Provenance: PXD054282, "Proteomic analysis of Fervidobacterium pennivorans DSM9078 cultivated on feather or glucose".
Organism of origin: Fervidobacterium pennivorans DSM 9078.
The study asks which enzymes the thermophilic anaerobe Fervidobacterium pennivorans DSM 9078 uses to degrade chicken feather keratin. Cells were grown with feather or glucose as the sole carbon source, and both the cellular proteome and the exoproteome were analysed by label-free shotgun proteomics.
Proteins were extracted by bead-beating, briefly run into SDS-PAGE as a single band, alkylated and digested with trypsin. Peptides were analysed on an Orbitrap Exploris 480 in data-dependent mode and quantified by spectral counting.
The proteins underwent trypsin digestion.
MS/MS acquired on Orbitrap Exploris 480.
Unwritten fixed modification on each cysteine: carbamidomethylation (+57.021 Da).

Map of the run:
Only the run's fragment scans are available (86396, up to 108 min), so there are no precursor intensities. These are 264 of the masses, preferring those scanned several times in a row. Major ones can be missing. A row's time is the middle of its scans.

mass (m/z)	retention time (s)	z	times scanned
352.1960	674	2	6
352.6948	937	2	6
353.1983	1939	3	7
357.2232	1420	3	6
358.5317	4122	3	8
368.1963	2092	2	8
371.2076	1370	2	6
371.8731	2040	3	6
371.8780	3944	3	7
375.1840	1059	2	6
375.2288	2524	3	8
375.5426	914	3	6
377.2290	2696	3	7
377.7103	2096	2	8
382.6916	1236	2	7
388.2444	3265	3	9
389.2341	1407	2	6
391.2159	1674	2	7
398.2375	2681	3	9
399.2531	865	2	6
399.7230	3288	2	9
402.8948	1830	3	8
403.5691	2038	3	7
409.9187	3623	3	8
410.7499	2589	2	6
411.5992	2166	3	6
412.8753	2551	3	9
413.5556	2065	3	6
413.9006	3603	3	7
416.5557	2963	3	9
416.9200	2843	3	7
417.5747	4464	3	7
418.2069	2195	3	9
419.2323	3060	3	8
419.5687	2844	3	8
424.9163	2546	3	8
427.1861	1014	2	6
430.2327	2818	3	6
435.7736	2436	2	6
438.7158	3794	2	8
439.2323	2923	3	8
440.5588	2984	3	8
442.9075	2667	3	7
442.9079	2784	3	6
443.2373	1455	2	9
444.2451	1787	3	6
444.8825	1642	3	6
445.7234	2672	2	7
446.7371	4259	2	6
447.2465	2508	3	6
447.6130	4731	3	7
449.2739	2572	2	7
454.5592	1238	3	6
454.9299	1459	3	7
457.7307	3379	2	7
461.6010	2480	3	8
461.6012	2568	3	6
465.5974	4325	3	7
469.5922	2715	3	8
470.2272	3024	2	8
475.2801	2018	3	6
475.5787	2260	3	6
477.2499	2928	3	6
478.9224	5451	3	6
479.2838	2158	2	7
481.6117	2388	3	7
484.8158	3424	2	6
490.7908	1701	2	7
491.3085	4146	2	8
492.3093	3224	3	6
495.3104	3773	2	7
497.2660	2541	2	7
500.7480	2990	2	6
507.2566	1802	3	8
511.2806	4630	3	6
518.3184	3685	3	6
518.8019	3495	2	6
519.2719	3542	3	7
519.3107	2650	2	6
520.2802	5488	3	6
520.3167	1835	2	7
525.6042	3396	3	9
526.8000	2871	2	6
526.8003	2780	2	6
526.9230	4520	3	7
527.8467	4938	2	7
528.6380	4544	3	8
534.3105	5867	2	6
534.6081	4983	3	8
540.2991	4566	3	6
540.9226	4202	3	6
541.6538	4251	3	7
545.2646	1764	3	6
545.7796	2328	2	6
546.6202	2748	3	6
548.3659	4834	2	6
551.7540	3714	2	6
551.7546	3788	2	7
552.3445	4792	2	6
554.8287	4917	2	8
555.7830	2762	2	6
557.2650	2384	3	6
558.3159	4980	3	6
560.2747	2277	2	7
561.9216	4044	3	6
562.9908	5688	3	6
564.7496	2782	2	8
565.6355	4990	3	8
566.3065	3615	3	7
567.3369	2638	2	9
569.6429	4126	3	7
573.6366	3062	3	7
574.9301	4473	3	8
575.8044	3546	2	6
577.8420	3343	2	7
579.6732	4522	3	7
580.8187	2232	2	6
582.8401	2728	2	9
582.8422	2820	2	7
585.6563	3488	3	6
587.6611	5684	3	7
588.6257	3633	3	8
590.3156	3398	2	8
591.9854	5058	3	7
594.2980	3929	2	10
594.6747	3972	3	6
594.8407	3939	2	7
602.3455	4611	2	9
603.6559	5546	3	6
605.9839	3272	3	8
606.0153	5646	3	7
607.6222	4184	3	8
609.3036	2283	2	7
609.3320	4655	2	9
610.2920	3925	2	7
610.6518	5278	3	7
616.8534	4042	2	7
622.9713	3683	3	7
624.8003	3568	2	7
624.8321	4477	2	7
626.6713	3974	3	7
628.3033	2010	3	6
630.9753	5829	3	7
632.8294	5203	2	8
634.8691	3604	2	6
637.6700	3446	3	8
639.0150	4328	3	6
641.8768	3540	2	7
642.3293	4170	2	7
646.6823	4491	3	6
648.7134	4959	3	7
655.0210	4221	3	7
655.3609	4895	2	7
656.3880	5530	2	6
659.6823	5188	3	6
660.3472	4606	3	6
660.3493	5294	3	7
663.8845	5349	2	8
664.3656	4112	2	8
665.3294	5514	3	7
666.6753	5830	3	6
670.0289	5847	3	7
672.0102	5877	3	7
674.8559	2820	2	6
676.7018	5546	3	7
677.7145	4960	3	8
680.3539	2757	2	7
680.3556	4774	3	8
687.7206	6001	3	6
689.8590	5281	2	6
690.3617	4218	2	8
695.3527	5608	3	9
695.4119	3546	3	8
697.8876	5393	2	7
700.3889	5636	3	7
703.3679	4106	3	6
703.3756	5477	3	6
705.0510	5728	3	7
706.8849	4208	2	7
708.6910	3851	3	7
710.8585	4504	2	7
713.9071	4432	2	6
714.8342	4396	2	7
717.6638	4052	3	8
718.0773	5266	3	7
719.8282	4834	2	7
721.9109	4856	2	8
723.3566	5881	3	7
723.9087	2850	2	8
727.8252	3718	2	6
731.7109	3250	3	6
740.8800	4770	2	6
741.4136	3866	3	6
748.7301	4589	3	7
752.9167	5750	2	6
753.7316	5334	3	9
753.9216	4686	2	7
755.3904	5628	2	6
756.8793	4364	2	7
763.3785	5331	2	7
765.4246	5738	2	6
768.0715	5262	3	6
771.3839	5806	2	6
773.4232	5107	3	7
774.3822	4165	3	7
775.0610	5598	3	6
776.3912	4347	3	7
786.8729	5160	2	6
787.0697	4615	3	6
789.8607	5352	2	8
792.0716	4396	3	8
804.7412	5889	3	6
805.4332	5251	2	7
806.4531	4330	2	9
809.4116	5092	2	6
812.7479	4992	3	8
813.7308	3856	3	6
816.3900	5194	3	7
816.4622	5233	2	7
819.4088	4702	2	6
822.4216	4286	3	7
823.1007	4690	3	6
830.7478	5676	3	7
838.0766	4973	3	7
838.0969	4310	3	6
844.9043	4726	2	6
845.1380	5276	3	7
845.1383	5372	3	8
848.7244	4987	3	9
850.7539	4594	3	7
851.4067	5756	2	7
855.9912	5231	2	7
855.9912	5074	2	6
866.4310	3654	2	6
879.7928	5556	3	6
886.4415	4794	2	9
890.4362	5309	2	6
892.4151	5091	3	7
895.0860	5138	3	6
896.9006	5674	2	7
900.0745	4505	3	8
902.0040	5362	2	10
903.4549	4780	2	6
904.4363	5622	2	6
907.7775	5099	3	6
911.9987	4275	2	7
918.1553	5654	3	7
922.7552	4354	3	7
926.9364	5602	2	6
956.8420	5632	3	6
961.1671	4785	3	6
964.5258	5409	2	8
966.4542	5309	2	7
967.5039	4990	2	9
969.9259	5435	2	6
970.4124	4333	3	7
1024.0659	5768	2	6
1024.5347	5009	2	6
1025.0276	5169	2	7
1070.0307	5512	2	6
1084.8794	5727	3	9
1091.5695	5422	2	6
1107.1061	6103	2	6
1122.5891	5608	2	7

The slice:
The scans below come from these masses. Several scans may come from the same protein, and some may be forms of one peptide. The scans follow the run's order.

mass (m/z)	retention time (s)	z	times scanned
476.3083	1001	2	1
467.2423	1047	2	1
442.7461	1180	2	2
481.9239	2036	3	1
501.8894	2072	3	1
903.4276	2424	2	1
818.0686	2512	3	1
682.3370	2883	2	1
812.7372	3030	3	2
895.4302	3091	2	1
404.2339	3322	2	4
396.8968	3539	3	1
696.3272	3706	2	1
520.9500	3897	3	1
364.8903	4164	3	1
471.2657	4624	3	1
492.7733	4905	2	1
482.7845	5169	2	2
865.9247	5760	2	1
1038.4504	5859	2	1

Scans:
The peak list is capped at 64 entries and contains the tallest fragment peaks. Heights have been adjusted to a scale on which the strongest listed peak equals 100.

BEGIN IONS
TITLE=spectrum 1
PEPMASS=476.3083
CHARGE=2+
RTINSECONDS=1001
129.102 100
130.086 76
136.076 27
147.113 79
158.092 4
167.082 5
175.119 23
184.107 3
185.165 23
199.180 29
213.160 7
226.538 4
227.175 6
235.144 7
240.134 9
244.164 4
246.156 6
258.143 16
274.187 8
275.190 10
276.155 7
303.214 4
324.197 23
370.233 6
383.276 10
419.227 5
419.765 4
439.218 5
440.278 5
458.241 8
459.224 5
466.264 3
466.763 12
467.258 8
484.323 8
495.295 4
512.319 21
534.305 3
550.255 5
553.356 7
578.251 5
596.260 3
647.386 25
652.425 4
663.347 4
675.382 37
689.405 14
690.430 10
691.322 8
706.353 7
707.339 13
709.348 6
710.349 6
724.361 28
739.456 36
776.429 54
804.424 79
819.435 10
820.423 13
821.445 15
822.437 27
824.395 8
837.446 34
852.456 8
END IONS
Suggested sequence: IVSVIHKR
Confidence in the match: highly likely, 90%
Source protein: Activator of Hsp90 ATPase homologue 1/2-like C-terminal domain-containing protein (Ferpe_1304, H9UCY8)
Fragment annotation: y1-NH3 158.092, y1 175.119, a2 185.165, b2 213.160, y2 303.214, y6++ 370.233, y7++ 419.765, y3 440.278, y4 553.356, y5 652.425, y6 739.456
Looks chimeric with: IIREYEK (2+), giving y1 147.113, b2 227.175, y2 276.155, b3 383.276, y3 439.218, b4 512.319, b5 675.382, y5 724.361, b6 804.424, y6 837.446

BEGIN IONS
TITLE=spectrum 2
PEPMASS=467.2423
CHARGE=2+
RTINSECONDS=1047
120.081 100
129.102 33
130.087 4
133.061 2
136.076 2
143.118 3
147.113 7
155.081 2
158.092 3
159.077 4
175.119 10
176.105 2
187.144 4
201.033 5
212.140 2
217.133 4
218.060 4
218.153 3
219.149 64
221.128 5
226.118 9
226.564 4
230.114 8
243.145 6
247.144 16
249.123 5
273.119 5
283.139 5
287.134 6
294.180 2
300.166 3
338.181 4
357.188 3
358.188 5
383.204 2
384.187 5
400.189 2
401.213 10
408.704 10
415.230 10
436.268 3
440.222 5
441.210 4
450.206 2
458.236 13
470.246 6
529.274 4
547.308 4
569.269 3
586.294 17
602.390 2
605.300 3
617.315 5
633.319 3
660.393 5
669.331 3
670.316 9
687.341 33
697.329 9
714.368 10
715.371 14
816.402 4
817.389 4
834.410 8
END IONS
Suggested sequence: VFTGNKGPN
Confidence in the match: almost certain, 99%
Source protein: phosphoribosylamine--glycine ligase (Ferpe_1968, H9UES3)
Fragment annotation: imm(F) 120.081, y1 133.061, int. GP 155.081, int. TG 159.077, a2 219.149, int. FT-CO 221.128, y2 230.114, int. NK 243.145, b2 247.144, int. FT 249.123, int. TGN 273.119, y3 287.134, int. GNK 300.166, int. GNKG 357.188, b8++ 401.213, y8-H2O++ 408.704, y4 415.230, prec-H2O++ 458.236, y5 529.274, y6-NH3 569.269, y6 586.294, y7-H2O 669.331, y7-NH3 670.316, y7 687.341, y8-H2O 816.402, y8-NH3 817.389, y8 834.410

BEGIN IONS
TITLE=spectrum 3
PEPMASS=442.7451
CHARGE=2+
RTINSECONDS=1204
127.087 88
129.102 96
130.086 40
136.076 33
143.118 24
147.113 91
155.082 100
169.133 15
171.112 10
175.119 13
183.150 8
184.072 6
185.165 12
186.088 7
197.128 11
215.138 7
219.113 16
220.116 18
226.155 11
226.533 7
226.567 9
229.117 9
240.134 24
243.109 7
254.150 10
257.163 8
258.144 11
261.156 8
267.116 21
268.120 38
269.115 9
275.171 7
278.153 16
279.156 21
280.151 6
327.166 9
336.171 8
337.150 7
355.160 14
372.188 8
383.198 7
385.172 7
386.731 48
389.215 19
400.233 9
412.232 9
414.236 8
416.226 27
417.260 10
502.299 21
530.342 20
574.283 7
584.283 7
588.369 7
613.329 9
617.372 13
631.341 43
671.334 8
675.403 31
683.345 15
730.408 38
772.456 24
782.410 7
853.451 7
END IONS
Suggested sequence: GPVEINQK
Confidence in the match: almost certain, 99%
Source protein: phosphoribosylamine--glycine ligase (Ferpe_1968, H9UES3)
Fragment annotation: a2 127.087, y1-H2O 129.102, y1-NH3 130.086, y1 147.113, b2 155.082, int. PV-CO 169.133, int. PV 197.128, a3 226.155, int. VE 229.117, int. NQ 243.109, b3 254.150, y2-H2O 257.163, y2-NH3 258.144, y2 275.171, y3-NH3 372.188, y3 389.215, y7++ 414.236, y4 502.299, y5-H2O 613.329, y5 631.341, y6 730.408

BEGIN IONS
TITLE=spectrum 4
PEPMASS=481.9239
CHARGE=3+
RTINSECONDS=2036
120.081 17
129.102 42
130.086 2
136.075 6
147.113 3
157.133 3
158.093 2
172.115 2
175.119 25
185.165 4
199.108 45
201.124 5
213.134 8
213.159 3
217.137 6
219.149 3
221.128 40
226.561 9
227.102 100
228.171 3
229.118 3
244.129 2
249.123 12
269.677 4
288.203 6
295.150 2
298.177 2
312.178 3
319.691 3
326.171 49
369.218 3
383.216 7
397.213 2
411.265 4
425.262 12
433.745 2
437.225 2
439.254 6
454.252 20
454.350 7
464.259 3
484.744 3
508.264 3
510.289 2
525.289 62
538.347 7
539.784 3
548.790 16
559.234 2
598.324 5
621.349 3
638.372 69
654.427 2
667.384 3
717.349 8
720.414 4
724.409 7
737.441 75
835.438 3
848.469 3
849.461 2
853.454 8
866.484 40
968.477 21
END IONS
Suggested sequence: TFVKDEGELHIR
Confidence in the match: almost certain, 99%
Source protein: Activator of Hsp90 ATPase homologue 1/2-like C-terminal domain-containing protein (Ferpe_1304, H9UCY8)
Fragment annotation: imm(F) 120.081, y1-NH3 158.093, y1 175.119, y3++ 213.134, a2 221.128, b2 249.123, y4++ 269.677, y2 288.203, y3 425.262, y8++ 484.744, y4 538.347, y9-H2O++ 539.784, y9++ 548.790, y10++ 598.324, y5 667.384, y6 724.409, y7-H2O 835.438, y7 853.454, y8 968.477

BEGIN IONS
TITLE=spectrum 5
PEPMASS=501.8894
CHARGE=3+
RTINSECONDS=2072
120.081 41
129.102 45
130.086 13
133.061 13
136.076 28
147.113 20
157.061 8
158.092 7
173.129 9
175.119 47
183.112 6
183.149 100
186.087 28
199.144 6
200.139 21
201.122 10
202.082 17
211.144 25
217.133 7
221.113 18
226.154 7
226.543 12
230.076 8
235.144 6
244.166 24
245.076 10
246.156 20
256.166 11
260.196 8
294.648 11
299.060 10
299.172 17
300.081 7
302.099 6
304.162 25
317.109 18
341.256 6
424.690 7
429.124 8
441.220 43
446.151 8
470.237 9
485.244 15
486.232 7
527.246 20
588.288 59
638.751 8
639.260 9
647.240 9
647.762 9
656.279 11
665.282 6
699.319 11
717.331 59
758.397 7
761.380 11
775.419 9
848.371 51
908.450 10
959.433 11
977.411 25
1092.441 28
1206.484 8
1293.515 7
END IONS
Suggested sequence: PLSNDEMEFHER
Confidence in the match: almost certain, 99%
Source protein: Activator of Hsp90 ATPase homologue 1/2-like C-terminal domain-containing protein (Ferpe_1304, H9UCY8)
Fragment annotation: imm(F) 120.081, y1-NH3 158.092, int. LS-CO 173.129, y1 175.119, int. LS-H2O 183.112, a2 183.149, int. LS 201.122, int. SN 202.082, b2 211.144, y3++ 221.113, int. ND 230.076, int. DE 245.076, y4++ 294.648, y2 304.162, int. SND 317.109, y6++ 424.690, y3 441.220, int. SNDE 446.151, b5 527.246, y4 588.288, y10-NH3++ 638.751, b6-NH3 639.260, y5-H2O 699.319, y5 717.331, y6 848.371, y7 977.411, y8 1092.441, y9 1206.484, y10 1293.515

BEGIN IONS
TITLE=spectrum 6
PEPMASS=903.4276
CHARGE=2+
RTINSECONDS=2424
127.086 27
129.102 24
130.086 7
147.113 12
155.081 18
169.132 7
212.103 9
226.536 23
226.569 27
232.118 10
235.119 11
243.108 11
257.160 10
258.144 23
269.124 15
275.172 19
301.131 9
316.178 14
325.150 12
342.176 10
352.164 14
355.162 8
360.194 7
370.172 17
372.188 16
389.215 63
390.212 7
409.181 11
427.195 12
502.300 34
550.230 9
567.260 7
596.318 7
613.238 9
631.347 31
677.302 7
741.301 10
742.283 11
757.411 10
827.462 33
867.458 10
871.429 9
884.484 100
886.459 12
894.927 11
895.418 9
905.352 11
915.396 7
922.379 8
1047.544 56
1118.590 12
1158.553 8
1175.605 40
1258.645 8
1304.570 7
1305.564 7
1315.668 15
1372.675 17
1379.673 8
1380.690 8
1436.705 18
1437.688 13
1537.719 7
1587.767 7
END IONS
Relative to scan 3, this peptide measures about 921.37 Da heavier. The peaks in common include that scan's b2, y1, y2, y3, y4 and y5.
Suggested sequence: GPNTGGM(+15.99)GAYGPVEINQK
Confidence in the match: almost certain, 99%
Source protein: phosphoribosylamine--glycine ligase (Ferpe_1968, H9UES3)
Fragment annotation: a2 127.086, y1-H2O 129.102, y1-NH3 130.086, y1 147.113, b2 155.081, int. PN 212.103, int. NQ 243.108, y2-H2O 257.160, y2-NH3 258.144, b3 269.124, y2 275.172, a4 342.176, b4-H2O 352.164, b4 370.172, y3-NH3 372.188, y3 389.215, b5-H2O 409.181, b5 427.195, y4 502.300, b7-H2O 613.238, y5 631.347, b9-H2O 741.301, b9-NH3 742.283, y7 827.462, y8-NH3 867.458, prec-CH4SO++ 871.429, y8 884.484, prec-NH3++ 894.927, b10-NH3 905.352, b11-CH4SO 915.396, b10 922.379, y9 1047.544, y10 1118.590, y11 1175.605, y12-CH4SO 1258.645, b14 1304.570, b14 M+1 1305.564, y13-CH4SO 1315.668, y13 1379.673, y14 1436.705, y15 1537.719, y16-CH4SO 1587.767

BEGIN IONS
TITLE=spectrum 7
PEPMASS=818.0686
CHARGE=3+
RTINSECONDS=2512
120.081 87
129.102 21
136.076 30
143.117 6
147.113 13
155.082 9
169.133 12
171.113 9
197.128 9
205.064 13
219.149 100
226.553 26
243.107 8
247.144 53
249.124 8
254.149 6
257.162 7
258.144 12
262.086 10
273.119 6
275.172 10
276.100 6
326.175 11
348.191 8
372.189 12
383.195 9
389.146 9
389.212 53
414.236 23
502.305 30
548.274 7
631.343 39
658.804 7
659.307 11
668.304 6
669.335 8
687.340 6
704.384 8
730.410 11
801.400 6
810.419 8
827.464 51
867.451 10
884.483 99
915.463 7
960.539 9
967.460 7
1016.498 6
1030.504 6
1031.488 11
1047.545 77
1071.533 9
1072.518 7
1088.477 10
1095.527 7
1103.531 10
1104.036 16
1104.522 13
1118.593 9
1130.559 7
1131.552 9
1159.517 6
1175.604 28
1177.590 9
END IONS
Compared with scan 6, this peptide measures about 646.34 Da heavier. The peaks in common include scan 6's y3, y4, y5, y7, y8, y9, y10 and y11. Shifted by that mass: that scan's b3 to 915.463 (b9 here).
Suggested sequence: VFTGNKGPNTGGM(+15.99)GAYGPVEINQK
Confidence in the match: almost certain, 99%
Source protein: phosphoribosylamine--glycine ligase (Ferpe_1968, H9UES3)
Fragment annotation: imm(F) 120.081, y1-H2O 129.102, imm(Y) 136.076, y1 147.113, int. GP 155.082, int. PV-CO 169.133, int. PV 197.128, int. GM(+15.99) 205.064, a2 219.149, int. NQ 243.107, b2 247.144, int. FT 249.124, int. GPV 254.149, y2-H2O 257.162, y2-NH3 258.144, int. GGM(+15.99) 262.086, int. TGN 273.119, y2 275.172, int. M(+15.99)GA 276.100, b3 348.191, y3-NH3 372.189, int. GPVE 383.195, y3 389.212, y7++ 414.236, y4 502.305, y5 631.343, b14-H2O++ 658.804, b14-NH3++ 659.307, b7-NH3 687.340, y6 730.410, y7 827.464, y8-NH3 867.451, y8 884.483, b9 915.463, y19++ 967.460, y9 1047.545, y22-CH4SO++ 1071.533, y22++ 1103.531, y22++ M+1 1104.036, y10 1118.593, b12 1130.559, y11 1175.604

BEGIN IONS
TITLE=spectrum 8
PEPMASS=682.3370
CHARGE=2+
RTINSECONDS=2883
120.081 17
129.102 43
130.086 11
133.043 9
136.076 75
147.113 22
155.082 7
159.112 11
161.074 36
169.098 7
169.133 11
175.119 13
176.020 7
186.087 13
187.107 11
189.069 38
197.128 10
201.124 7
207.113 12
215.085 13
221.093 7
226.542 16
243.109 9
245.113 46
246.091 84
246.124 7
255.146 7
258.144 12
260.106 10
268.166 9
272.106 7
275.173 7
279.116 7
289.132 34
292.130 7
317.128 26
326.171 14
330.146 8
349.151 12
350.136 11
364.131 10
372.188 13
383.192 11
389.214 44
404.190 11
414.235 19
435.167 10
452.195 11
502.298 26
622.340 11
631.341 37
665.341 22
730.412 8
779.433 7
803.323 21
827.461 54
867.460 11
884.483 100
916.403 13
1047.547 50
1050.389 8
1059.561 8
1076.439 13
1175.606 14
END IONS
Compared with scan 3, the neutral mass is about 479.18 Da heavier. The peaks in common include that scan's y1, y2, y3, y4, y5, y6 and y7++.
Suggested sequence: GMGAYGPVEINQK
Confidence in the match: almost certain, 99%
Source protein: phosphoribosylamine--glycine ligase (Ferpe_1968, H9UES3)
Fragment annotation: y1-H2O 129.102, y1-NH3 130.086, imm(Y) 136.076, y1 147.113, int. GP 155.082, a2 161.074, int. PV-CO 169.133, b2 189.069, int. PV 197.128, int. YG 221.093, int. NQ 243.109, b3 246.091, y2-NH3 258.144, int. MGA 260.106, y2 275.173, a4 289.132, int. GAY 292.130, b4 317.128, int. PVE 326.171, int. GAYG 349.151, y3-NH3 372.188, int. GPVE 383.192, y3 389.214, y7++ 414.235, y4 502.298, y5 631.341, y6 730.412, y7 827.461, y8-NH3 867.460, y8 884.483, y9 1047.547, y11 1175.606

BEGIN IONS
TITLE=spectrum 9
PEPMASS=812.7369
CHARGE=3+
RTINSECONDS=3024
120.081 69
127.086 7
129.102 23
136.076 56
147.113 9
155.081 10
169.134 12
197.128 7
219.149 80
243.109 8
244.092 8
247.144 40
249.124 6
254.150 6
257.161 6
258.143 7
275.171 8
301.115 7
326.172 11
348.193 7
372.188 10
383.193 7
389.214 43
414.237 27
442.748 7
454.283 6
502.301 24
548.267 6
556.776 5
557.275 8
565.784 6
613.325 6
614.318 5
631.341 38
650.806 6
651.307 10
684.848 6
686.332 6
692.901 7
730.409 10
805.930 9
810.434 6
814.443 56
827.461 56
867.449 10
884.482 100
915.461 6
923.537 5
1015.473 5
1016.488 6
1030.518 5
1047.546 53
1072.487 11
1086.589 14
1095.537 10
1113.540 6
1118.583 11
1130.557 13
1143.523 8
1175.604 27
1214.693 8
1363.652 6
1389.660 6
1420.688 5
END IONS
Relative to scan 7, the neutral mass is about 16.00 Da lighter. Shared peaks include scan 7's y5, y6, y7, y7++, y8, y9, y10 and y11. Moved by the same mass, divided by the ion's charge: that scan's y22++ to 1095.537.
Suggested sequence: VFTGNKGPNTGGMGAYGPVEINQK
Confidence in the match: almost certain, 99%
Source protein: phosphoribosylamine--glycine ligase (Ferpe_1968, H9UES3)
Fragment annotation: imm(F) 120.081, int. GP-CO 127.086, y1-H2O 129.102, imm(Y) 136.076, y1 147.113, int. GP 155.081, int. PV-CO 169.134, int. PV 197.128, a2 219.149, int. NQ 243.109, b2 247.144, int. FT 249.124, int. GPV 254.150, y2-H2O 257.161, y2-NH3 258.143, y2 275.171, int. PVE 326.172, b3 348.193, y3-NH3 372.188, int. GPVE 383.193, y3 389.214, y7++ 414.237, y8++ 442.748, y4 502.301, b12-H2O++ 556.776, b12-NH3++ 557.275, b12++ 565.784, y5-H2O 613.325, y5-NH3 614.318, y5 631.341, b14-H2O++ 650.806, b14-NH3++ 651.307, b15-H2O++ 686.332, y6 730.409, y7-NH3 810.434, y7 827.461, y8-NH3 867.449, y8 884.482, b9 915.461, y9-NH3 1030.518, y9 1047.546, y22++ 1095.537, b12-NH3 1113.540, y10 1118.583, b12 1130.557, y11 1175.604, b15 1389.660, y14 1420.688

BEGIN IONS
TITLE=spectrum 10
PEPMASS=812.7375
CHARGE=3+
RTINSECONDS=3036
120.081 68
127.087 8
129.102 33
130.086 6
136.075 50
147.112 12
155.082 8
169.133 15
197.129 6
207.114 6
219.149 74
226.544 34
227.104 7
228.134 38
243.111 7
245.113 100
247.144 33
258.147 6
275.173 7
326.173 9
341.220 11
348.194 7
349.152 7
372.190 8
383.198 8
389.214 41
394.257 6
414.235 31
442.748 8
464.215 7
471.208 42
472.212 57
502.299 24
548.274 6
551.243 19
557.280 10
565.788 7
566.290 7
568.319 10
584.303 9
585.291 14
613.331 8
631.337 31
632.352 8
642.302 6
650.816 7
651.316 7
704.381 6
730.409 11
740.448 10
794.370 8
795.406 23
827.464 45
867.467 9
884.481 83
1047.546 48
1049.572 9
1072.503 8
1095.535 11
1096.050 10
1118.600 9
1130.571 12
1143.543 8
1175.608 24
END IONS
Same precursor as scan 9 and at about the same time. Shared peaks include scan 9's y7, y7++, y8, y8++, y9, y10, y11 and y22++.
Suggested sequence: VFTGNKGPNTGGMGAYGPVEINQK
Confidence in the match: almost certain, 99%
Source protein: phosphoribosylamine--glycine ligase (Ferpe_1968, H9UES3)
Fragment annotation: imm(F) 120.081, int. GP-CO 127.087, y1-H2O 129.102, y1-NH3 130.086, imm(Y) 136.075, y1 147.112, int. GP 155.082, int. PV-CO 169.133, int. PV 197.129, a2 219.149, int. IN 228.134, int. NQ 243.111, b2 247.144, y2-NH3 258.147, y2 275.173, int. PVE 326.173, b3 348.194, int. GAYG 349.152, y3-NH3 372.190, y3 389.214, y7++ 414.235, y8++ 442.748, y4 502.299, b12-NH3++ 557.280, b12++ 565.788, b12++ M+1 566.290, y5-H2O 613.331, y5 631.337, b14-H2O++ 650.816, b14-H2O++ M+1 651.316, b7 704.381, y6 730.409, y7 827.464, y8-NH3 867.467, y8 884.481, y9 1047.546, b22-H2O++ 1072.503, y22++ 1095.535, y10 1118.600, b12 1130.571, y11 1175.608

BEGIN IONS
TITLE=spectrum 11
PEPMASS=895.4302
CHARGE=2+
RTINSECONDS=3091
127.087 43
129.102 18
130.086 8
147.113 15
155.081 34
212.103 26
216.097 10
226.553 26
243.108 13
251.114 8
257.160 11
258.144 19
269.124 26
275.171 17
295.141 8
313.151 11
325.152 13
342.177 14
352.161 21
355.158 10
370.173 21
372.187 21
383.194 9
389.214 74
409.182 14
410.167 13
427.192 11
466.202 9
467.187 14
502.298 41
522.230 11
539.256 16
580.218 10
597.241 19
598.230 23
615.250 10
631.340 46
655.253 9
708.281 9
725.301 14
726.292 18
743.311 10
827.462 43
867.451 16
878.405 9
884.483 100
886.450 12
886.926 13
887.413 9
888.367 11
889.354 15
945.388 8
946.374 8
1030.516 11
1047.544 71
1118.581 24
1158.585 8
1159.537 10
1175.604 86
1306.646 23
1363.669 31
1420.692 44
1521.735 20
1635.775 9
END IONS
Against scan 6, the neutral mass is about 15.99 Da lighter. Recurring here: scan 6's y3, y4, y5, y7, y8, y9, y10 and y11. Moved by the same mass: that scan's y13 to 1363.669, y14 to 1420.692, y15 to 1521.735.
Suggested sequence: GPNTGGMGAYGPVEINQK
Confidence in the match: almost certain, 99%
Source protein: phosphoribosylamine--glycine ligase (Ferpe_1968, H9UES3)
Fragment annotation: a2 127.087, y1-H2O 129.102, y1-NH3 130.086, y1 147.113, b2 155.081, int. PN 212.103, int. NT 216.097, int. NQ 243.108, b3-H2O 251.114, y2-H2O 257.160, y2-NH3 258.144, b3 269.124, y2 275.171, int. PNT-H2O 295.141, int. PNT 313.151, a4 342.177, b4-H2O 352.161, b4 370.173, y3-NH3 372.187, int. GPVE 383.194, y3 389.214, b5-H2O 409.182, b5-NH3 410.167, b5 427.192, b6-H2O 466.202, b6-NH3 467.187, y4 502.298, b7-H2O 597.241, b7-NH3 598.230, b7 615.250, y5 631.340, b8-NH3 655.253, b9-H2O 725.301, b9-NH3 726.292, b9 743.311, y7 827.462, y8-NH3 867.451, y8 884.483, b10-H2O 888.367, b10-NH3 889.354, b11-H2O 945.388, b11-NH3 946.374, y9-NH3 1030.516, y9 1047.544, y10 1118.581, y11-NH3 1158.585, y11 1175.604, y12 1306.646, y13 1363.669, y14 1420.692, y15 1521.735, y16 1635.775

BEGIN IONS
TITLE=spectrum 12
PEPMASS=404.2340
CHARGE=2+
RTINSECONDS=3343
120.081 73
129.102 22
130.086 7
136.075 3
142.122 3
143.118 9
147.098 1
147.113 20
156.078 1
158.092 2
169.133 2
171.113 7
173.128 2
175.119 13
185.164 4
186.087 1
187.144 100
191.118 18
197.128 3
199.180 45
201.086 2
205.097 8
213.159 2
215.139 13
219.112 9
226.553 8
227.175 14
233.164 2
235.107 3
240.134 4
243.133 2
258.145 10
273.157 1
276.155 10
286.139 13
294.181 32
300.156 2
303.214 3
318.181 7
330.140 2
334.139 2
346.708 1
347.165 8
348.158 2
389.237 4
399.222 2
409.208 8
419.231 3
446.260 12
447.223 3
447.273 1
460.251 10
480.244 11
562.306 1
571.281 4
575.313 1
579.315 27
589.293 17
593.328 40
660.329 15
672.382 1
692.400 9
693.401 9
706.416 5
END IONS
Suggested sequence: TLFGLEK
Confidence in the match: almost certain, 99%
Source protein: phosphoribosylamine--glycine ligase (Ferpe_1968, H9UES3)
Fragment annotation: imm(F) 120.081, y1-H2O 129.102, y1-NH3 130.086, int. GL-CO 143.118, y1 147.113, int. GL 171.113, a2 187.144, b2-H2O 197.128, int. FG 205.097, b2 215.139, int. LE 243.133, y2-H2O 258.145, y2 276.155, int. GLE 300.156, int. LFG 318.181, y3 389.237, b4 419.231, y4 446.260, int. FGLE 447.223, y5-H2O 575.313, y5 593.328, y6 706.416

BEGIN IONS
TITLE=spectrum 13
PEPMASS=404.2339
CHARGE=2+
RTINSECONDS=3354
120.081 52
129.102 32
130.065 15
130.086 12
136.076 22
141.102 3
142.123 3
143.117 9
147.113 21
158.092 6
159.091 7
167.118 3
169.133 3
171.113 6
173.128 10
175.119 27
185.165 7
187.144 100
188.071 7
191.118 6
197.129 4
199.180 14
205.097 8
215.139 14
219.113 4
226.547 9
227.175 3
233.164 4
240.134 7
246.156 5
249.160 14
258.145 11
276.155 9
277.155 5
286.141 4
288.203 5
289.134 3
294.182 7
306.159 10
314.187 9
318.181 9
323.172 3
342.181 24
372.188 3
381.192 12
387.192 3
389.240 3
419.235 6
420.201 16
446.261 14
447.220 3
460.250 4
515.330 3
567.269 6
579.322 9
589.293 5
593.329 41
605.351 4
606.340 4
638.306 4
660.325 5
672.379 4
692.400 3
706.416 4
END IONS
The same precursor as scan 12 and at about the same time. Shared peaks include scan 12's b2, y1, y2, y3, y4, y5 and y6.
Suggested sequence: TLFGLEK
Confidence in the match: almost certain, 99%
Source protein: phosphoribosylamine--glycine ligase (Ferpe_1968, H9UES3)
Fragment annotation: imm(F) 120.081, y1-H2O 129.102, y1-NH3 130.086, int. GL-CO 143.117, y1 147.113, int. GL 171.113, a2 187.144, b2-H2O 197.129, int. FG 205.097, b2 215.139, y2-H2O 258.145, y2 276.155, int. LFG 318.181, y3 389.240, y4 446.261, y5 593.329, y6 706.416

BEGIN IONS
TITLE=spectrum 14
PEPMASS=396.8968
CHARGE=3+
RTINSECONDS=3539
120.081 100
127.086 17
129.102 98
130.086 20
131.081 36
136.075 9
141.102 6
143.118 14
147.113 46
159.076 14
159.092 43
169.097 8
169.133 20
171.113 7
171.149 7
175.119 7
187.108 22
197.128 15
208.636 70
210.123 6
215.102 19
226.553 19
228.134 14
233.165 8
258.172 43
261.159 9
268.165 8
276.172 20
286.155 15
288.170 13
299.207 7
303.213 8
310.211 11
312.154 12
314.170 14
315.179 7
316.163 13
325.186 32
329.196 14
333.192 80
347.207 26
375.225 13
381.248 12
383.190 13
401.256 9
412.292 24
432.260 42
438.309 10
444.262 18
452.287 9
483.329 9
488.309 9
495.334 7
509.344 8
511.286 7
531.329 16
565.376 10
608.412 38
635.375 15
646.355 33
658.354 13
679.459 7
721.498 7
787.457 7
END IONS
Suggested sequence: FKAPVDVVWK
Confidence in the match: almost certain, 99%
Source protein: Activator of Hsp90 ATPase homologue 1/2-like C-terminal domain-containing protein (Ferpe_1304, H9UCY8)
Fragment annotation: imm(F) 120.081, y1-H2O 129.102, y1-NH3 130.086, y1 147.113, imm(W) 159.092, int. APV 268.165, b2 276.172, int. PVD 312.154, int. VDV 314.170, y2-H2O 315.179, y2-NH3 316.163, b3-H2O 329.196, y2 333.192, b3 347.207, int. APVD 383.190, y3 432.260, b4 444.262, y4 531.329, y5 646.355, b6 658.354

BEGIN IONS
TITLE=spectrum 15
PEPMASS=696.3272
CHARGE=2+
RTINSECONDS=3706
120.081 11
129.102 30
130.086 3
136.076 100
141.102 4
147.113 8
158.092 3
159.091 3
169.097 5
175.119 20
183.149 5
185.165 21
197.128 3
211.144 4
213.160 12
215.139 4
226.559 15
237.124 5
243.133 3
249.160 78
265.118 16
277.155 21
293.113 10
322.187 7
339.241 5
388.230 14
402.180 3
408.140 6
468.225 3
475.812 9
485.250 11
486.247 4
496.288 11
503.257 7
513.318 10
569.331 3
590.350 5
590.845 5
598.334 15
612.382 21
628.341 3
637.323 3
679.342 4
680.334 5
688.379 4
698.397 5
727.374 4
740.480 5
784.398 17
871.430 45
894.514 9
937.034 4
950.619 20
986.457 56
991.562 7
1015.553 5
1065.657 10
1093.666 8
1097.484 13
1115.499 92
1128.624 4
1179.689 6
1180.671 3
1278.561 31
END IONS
Suggested sequence: IYEDSGEIYFR
Confidence in the match: almost certain, 99%
Source protein: Activator of Hsp90 ATPase homologue 1/2-like C-terminal domain-containing protein (Ferpe_1304, H9UCY8)
Fragment annotation: imm(F) 120.081, imm(Y) 136.076, y1-NH3 158.092, y1 175.119, int. EI-CO 215.139, int. EI 243.133, a2 249.160, int. YE-CO 265.118, b2 277.155, int. YE 293.113, y2 322.187, int. YED 408.140, y3-NH3 468.225, y3 485.250, y4 598.334, y5 727.374, y6 784.398, y7 871.430, y8 986.457, y9-H2O 1097.484, y9 1115.499, y10 1278.561

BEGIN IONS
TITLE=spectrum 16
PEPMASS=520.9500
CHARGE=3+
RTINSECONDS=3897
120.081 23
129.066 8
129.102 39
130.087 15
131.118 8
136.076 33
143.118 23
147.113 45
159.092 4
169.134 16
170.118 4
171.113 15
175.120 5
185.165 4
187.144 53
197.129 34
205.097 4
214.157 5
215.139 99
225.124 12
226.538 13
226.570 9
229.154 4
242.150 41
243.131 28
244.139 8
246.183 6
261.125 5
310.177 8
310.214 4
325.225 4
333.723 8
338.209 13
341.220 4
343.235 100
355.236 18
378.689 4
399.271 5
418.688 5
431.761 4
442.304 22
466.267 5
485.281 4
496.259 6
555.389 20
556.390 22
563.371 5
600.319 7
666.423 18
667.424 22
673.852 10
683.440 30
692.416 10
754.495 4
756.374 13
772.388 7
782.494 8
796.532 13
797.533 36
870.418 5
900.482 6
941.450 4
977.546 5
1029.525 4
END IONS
Relative to scan 12, this peptide measures about 753.37 Da heavier. Recurring here: that scan's b2 and y1. Moved by the same mass: scan 12's y2 to 1029.525 (y8 here).
Suggested sequence: TLFGLEKEGIYYK
Confidence in the match: almost certain, 99%
Source protein: phosphoribosylamine--glycine ligase (Ferpe_1968, H9UES3)
Fragment annotation: imm(F) 120.081, y1-H2O 129.102, y1-NH3 130.087, imm(Y) 136.076, y1 147.113, a2 187.144, b2-H2O 197.129, b2 215.139, y2 310.177, y10++ 600.319, y11++ 673.852, y6 772.388, y7 900.482, y8 1029.525
Looks chimeric with: EIIQIVPVK (2+), giving y2 246.183, y3 343.235, y4 442.304, y5 555.389, y7 796.532

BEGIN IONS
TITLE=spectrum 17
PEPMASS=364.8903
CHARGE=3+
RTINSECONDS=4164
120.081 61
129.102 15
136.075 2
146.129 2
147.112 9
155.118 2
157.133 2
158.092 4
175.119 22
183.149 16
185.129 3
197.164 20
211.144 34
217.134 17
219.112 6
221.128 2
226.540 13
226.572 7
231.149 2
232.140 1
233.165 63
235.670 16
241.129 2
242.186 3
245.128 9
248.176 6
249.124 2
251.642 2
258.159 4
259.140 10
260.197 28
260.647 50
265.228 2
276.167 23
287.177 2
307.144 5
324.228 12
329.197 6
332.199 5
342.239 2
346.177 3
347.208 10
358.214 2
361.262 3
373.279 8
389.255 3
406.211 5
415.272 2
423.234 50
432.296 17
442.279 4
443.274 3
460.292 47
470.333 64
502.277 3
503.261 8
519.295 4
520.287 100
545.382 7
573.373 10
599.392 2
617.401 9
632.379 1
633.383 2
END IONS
Suggested sequence: KFALLPFTR
Confidence in the match: almost certain, 99%
Source protein: phosphoribosylamine--glycine ligase (Ferpe_1968, H9UES3)
Fragment annotation: imm(F) 120.081, int. AL-CO 157.133, y1-NH3 158.092, y1 175.119, int. LP-CO 183.149, int. AL 185.129, int. LP 211.144, int. PF-CO 217.134, int. FA 219.112, int. FT-CO 221.128, int. PF 245.128, a2 248.176, int. FT 249.124, y4-H2O++ 251.642, b2-H2O 258.159, y4++ 260.647, b2 276.167, int. LLP 324.228, b3-H2O 329.197, int. FAL 332.199, int. PFT 346.177, b3 347.208, int. LPF 358.214, y3-NH3 406.211, y3 423.234, a4 432.296, b4-H2O 442.279, b4 460.292, y4-H2O 502.277, y4-NH3 503.261, y4 520.287, a5 545.382, b5 573.373

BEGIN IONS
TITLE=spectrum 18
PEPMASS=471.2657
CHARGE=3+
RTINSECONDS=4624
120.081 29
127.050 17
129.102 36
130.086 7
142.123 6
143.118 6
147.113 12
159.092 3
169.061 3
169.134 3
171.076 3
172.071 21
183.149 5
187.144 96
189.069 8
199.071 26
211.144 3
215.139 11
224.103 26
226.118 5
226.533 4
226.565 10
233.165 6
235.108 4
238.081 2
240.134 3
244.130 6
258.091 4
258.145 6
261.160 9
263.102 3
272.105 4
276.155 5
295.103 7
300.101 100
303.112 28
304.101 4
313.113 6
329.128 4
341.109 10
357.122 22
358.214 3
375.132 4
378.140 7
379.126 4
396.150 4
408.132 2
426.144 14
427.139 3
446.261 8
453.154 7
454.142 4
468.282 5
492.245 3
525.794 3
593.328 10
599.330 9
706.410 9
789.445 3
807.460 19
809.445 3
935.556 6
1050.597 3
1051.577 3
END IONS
Compared with scan 12, the neutral mass is about 604.32 Da heavier. Recurring here: that scan's b2, y1, y2, y4, y5 and y6.
Suggested sequence: TIFDKTLFGLEK
Confidence in the match: almost certain, 99%
Source protein: phosphoribosylamine--glycine ligase (Ferpe_1968, H9UES3)
Fragment annotation: imm(F) 120.081, y1-H2O 129.102, y1-NH3 130.086, y1 147.113, a2 187.144, b2 215.139, y2-H2O 258.145, y2 276.155, y4 446.261, y8++ 468.282, int. FDKT 492.245, y9++ 525.794, y5 593.328, y10++ 599.330, y6 706.410, y7-H2O 789.445, y7 807.460, y8 935.556

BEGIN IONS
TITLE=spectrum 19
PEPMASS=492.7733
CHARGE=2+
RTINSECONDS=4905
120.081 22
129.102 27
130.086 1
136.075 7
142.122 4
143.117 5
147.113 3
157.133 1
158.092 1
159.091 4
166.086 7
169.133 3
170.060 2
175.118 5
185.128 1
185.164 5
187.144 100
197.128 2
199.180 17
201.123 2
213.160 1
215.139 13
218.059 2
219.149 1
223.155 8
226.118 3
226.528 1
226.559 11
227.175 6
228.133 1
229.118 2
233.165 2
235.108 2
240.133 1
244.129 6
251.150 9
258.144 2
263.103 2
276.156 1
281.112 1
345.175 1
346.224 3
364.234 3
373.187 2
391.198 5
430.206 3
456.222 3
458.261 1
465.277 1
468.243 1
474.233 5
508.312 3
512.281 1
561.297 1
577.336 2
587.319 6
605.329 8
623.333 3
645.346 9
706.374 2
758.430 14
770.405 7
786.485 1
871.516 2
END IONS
Against scan 18, this peptide measures about 427.24 Da lighter. The peaks in common include scan 18's b2. Shifted by that mass: scan 18's y5 to 166.086 (y1 here), y8 to 508.312 (y4 here).
Suggested sequence: TIFDKTLF
Confidence in the match: almost certain, 99%
Source protein: phosphoribosylamine--glycine ligase (Ferpe_1968, H9UES3)
Fragment annotation: imm(F) 120.081, y1 166.086, a2 187.144, b2-H2O 197.128, b2 215.139, int. FD-CO 235.108, int. DK 244.129, int. FD 263.103, b6-NH3++ 345.175, int. FDK 391.198, int. DKTL 458.261, y4 508.312, a5 577.336, b5-H2O 587.319, b5 605.329, y5 623.333, b6 706.374, y6 770.405

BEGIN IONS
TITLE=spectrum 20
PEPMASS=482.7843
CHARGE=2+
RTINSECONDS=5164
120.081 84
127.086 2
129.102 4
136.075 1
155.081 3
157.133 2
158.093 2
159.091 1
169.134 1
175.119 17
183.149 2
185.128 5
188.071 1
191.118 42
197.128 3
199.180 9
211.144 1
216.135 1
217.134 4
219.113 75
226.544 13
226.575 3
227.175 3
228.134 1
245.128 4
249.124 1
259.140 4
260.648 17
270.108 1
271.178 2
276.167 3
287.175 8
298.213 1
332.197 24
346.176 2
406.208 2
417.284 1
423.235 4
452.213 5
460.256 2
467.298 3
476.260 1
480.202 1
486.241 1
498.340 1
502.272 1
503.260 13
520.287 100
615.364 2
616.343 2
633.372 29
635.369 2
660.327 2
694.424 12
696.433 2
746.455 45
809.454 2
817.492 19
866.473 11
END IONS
Relative to scan 17, this peptide measures about 128.10 Da lighter. Shared peaks include scan 17's y1, y3, y4 and y4++. Shifted by that mass: that scan's b3 to 219.113 (b2 here), b4 to 332.197 (b3 here).
Suggested sequence: FALLPFTR
Confidence in the match: almost certain, 99%
Source protein: phosphoribosylamine--glycine ligase (Ferpe_1968, H9UES3)
Fragment annotation: imm(F) 120.081, int. AL-CO 157.133, y1-NH3 158.093, y1 175.119, int. LP-CO 183.149, int. AL 185.128, a2 191.118, int. LL-CO 199.180, int. LP 211.144, int. PF-CO 217.134, b2 219.113, int. LL 227.175, int. PF 245.128, int. FT 249.124, y2-NH3 259.140, y4++ 260.648, y2 276.167, int. ALL 298.213, b3 332.197, int. PFT 346.176, y3-NH3 406.208, y3 423.235, y4-H2O 502.272, y4-NH3 503.260, y4 520.287, y5-H2O 615.364, y5-NH3 616.343, y5 633.372, y6 746.455, y7 817.492

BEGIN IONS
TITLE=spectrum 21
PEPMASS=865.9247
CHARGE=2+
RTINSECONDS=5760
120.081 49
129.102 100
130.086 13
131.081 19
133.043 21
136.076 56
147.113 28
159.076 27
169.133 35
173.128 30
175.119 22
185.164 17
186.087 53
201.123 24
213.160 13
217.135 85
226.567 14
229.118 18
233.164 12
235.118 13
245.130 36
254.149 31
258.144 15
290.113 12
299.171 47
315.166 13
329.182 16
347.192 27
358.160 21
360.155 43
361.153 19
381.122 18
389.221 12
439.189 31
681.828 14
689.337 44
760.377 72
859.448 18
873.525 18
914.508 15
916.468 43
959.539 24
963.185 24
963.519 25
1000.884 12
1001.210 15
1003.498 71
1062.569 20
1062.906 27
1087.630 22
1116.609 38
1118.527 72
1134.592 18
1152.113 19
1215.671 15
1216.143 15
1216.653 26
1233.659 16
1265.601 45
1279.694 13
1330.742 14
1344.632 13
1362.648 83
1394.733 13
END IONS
Suggested sequence: YGCAYGWGQMLLLAK
Confidence in the match: more likely than not, 80%
Source protein: Activator of Hsp90 ATPase homologue 1/2-like C-terminal domain-containing protein (Ferpe_1304, H9UCY8), if the peptide is right
Fragment annotation: y1-H2O 129.102, y1-NH3 130.086, imm(C(cam)) 133.043, imm(Y) 136.076, y1 147.113, y2-NH3 201.123, b3 381.122, y8 873.525, y10 1116.609, y11 1279.694
Looks chimeric with: LMTLNNKVYGVPFDSGVAGFFYR (3+), giving y1 175.119, b2 245.130, y5 689.337, y6 760.377, y7 859.448, b8 914.508, y8 916.468, y9 1003.498, y10 1118.527, b10 1134.592, b11 1233.659, y11 1265.601, y12 1362.648

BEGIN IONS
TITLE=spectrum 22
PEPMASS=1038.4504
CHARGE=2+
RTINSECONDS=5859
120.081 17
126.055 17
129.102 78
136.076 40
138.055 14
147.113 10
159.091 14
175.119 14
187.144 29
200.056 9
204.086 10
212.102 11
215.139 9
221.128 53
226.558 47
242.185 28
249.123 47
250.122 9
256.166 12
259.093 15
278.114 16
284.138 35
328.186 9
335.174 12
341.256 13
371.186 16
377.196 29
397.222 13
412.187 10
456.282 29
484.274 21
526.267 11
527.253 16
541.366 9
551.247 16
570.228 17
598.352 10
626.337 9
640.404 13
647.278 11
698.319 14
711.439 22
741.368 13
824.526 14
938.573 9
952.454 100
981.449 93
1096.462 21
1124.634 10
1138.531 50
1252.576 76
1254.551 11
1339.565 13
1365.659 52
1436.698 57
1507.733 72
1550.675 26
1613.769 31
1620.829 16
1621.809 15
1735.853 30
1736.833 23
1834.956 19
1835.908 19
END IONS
Suggested sequence: TFYNPNGWDPWFTDGMK
Confidence in the match: almost certain, 99%
Source protein: Activator of Hsp90 ATPase homologue 1/2-like C-terminal domain-containing protein (Ferpe_1304, H9UCY8)
Fragment annotation: imm(F) 120.081, y1-H2O 129.102, imm(Y) 136.076, y1 147.113, imm(W) 159.091, a2 221.128, b2 249.123, y3 335.174, b3 412.187, y5 551.247, int. PNGWD 570.228, int. PWFTD 647.278, y6 698.319, y8 981.449, y9 1096.462, y11 1339.565, y13 1550.675

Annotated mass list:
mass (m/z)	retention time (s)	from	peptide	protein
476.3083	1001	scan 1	IVSVIHKR	Activator of Hsp90 ATPase homologue 1/2-like C-terminal domain-containing protein (H9UCY8)
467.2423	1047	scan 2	VFTGNKGPN	phosphoribosylamine--glycine ligase (H9UES3)
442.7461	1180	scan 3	GPVEINQK	phosphoribosylamine--glycine ligase (H9UES3)
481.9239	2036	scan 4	TFVKDEGELHIR	Activator of Hsp90 ATPase homologue 1/2-like C-terminal domain-containing protein (H9UCY8)
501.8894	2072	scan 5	PLSNDEMEFHER	Activator of Hsp90 ATPase homologue 1/2-like C-terminal domain-containing protein (H9UCY8)
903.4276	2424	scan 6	GPNTGGM(+15.99)GAYGPVEINQK	phosphoribosylamine--glycine ligase (H9UES3)
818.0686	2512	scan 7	VFTGNKGPNTGGM(+15.99)GAYGPVEINQK	phosphoribosylamine--glycine ligase (H9UES3)
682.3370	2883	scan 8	GMGAYGPVEINQK	phosphoribosylamine--glycine ligase (H9UES3)
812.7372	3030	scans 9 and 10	VFTGNKGPNTGGMGAYGPVEINQK	phosphoribosylamine--glycine ligase (H9UES3)
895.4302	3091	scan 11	GPNTGGMGAYGPVEINQK	phosphoribosylamine--glycine ligase (H9UES3)
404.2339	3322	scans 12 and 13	TLFGLEK	phosphoribosylamine--glycine ligase (H9UES3)
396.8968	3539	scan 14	FKAPVDVVWK	Activator of Hsp90 ATPase homologue 1/2-like C-terminal domain-containing protein (H9UCY8)
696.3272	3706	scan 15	IYEDSGEIYFR	Activator of Hsp90 ATPase homologue 1/2-like C-terminal domain-containing protein (H9UCY8)
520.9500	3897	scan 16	TLFGLEKEGIYYK	phosphoribosylamine--glycine ligase (H9UES3)
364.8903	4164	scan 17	KFALLPFTR	phosphoribosylamine--glycine ligase (H9UES3)
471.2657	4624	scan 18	TIFDKTLFGLEK	phosphoribosylamine--glycine ligase (H9UES3)
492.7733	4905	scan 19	TIFDKTLF	phosphoribosylamine--glycine ligase (H9UES3)
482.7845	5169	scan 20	FALLPFTR	phosphoribosylamine--glycine ligase (H9UES3)
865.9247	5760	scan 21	YGCAYGWGQMLLLAK (uncertain)	Activator of Hsp90 ATPase homologue 1/2-like C-terminal domain-containing protein (H9UCY8), if the peptide is right
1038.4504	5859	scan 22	TFYNPNGWDPWFTDGMK	Activator of Hsp90 ATPase homologue 1/2-like C-terminal domain-containing protein (H9UCY8)

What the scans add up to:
- Scans 1, 4, 5, 14, 15 and 22: 6 peptides of Activator of Hsp90 ATPase homologue 1/2-like C-terminal domain-containing protein (Ferpe_1304, H9UCY8). These scans cover residues 2-51, 67-74 and 111-122 of its 147 residues. Scan 21 may belong here too.
- Scans 2, 3, 6, 7, 8, 9, 10, 11, 12, 13, 16, 17, 18, 19 and 20: 11 peptides of phosphoribosylamine--glycine ligase (Ferpe_1968, H9UES3). These scans cover residues 201-209, 214-237 and 244-261 of its 413 residues.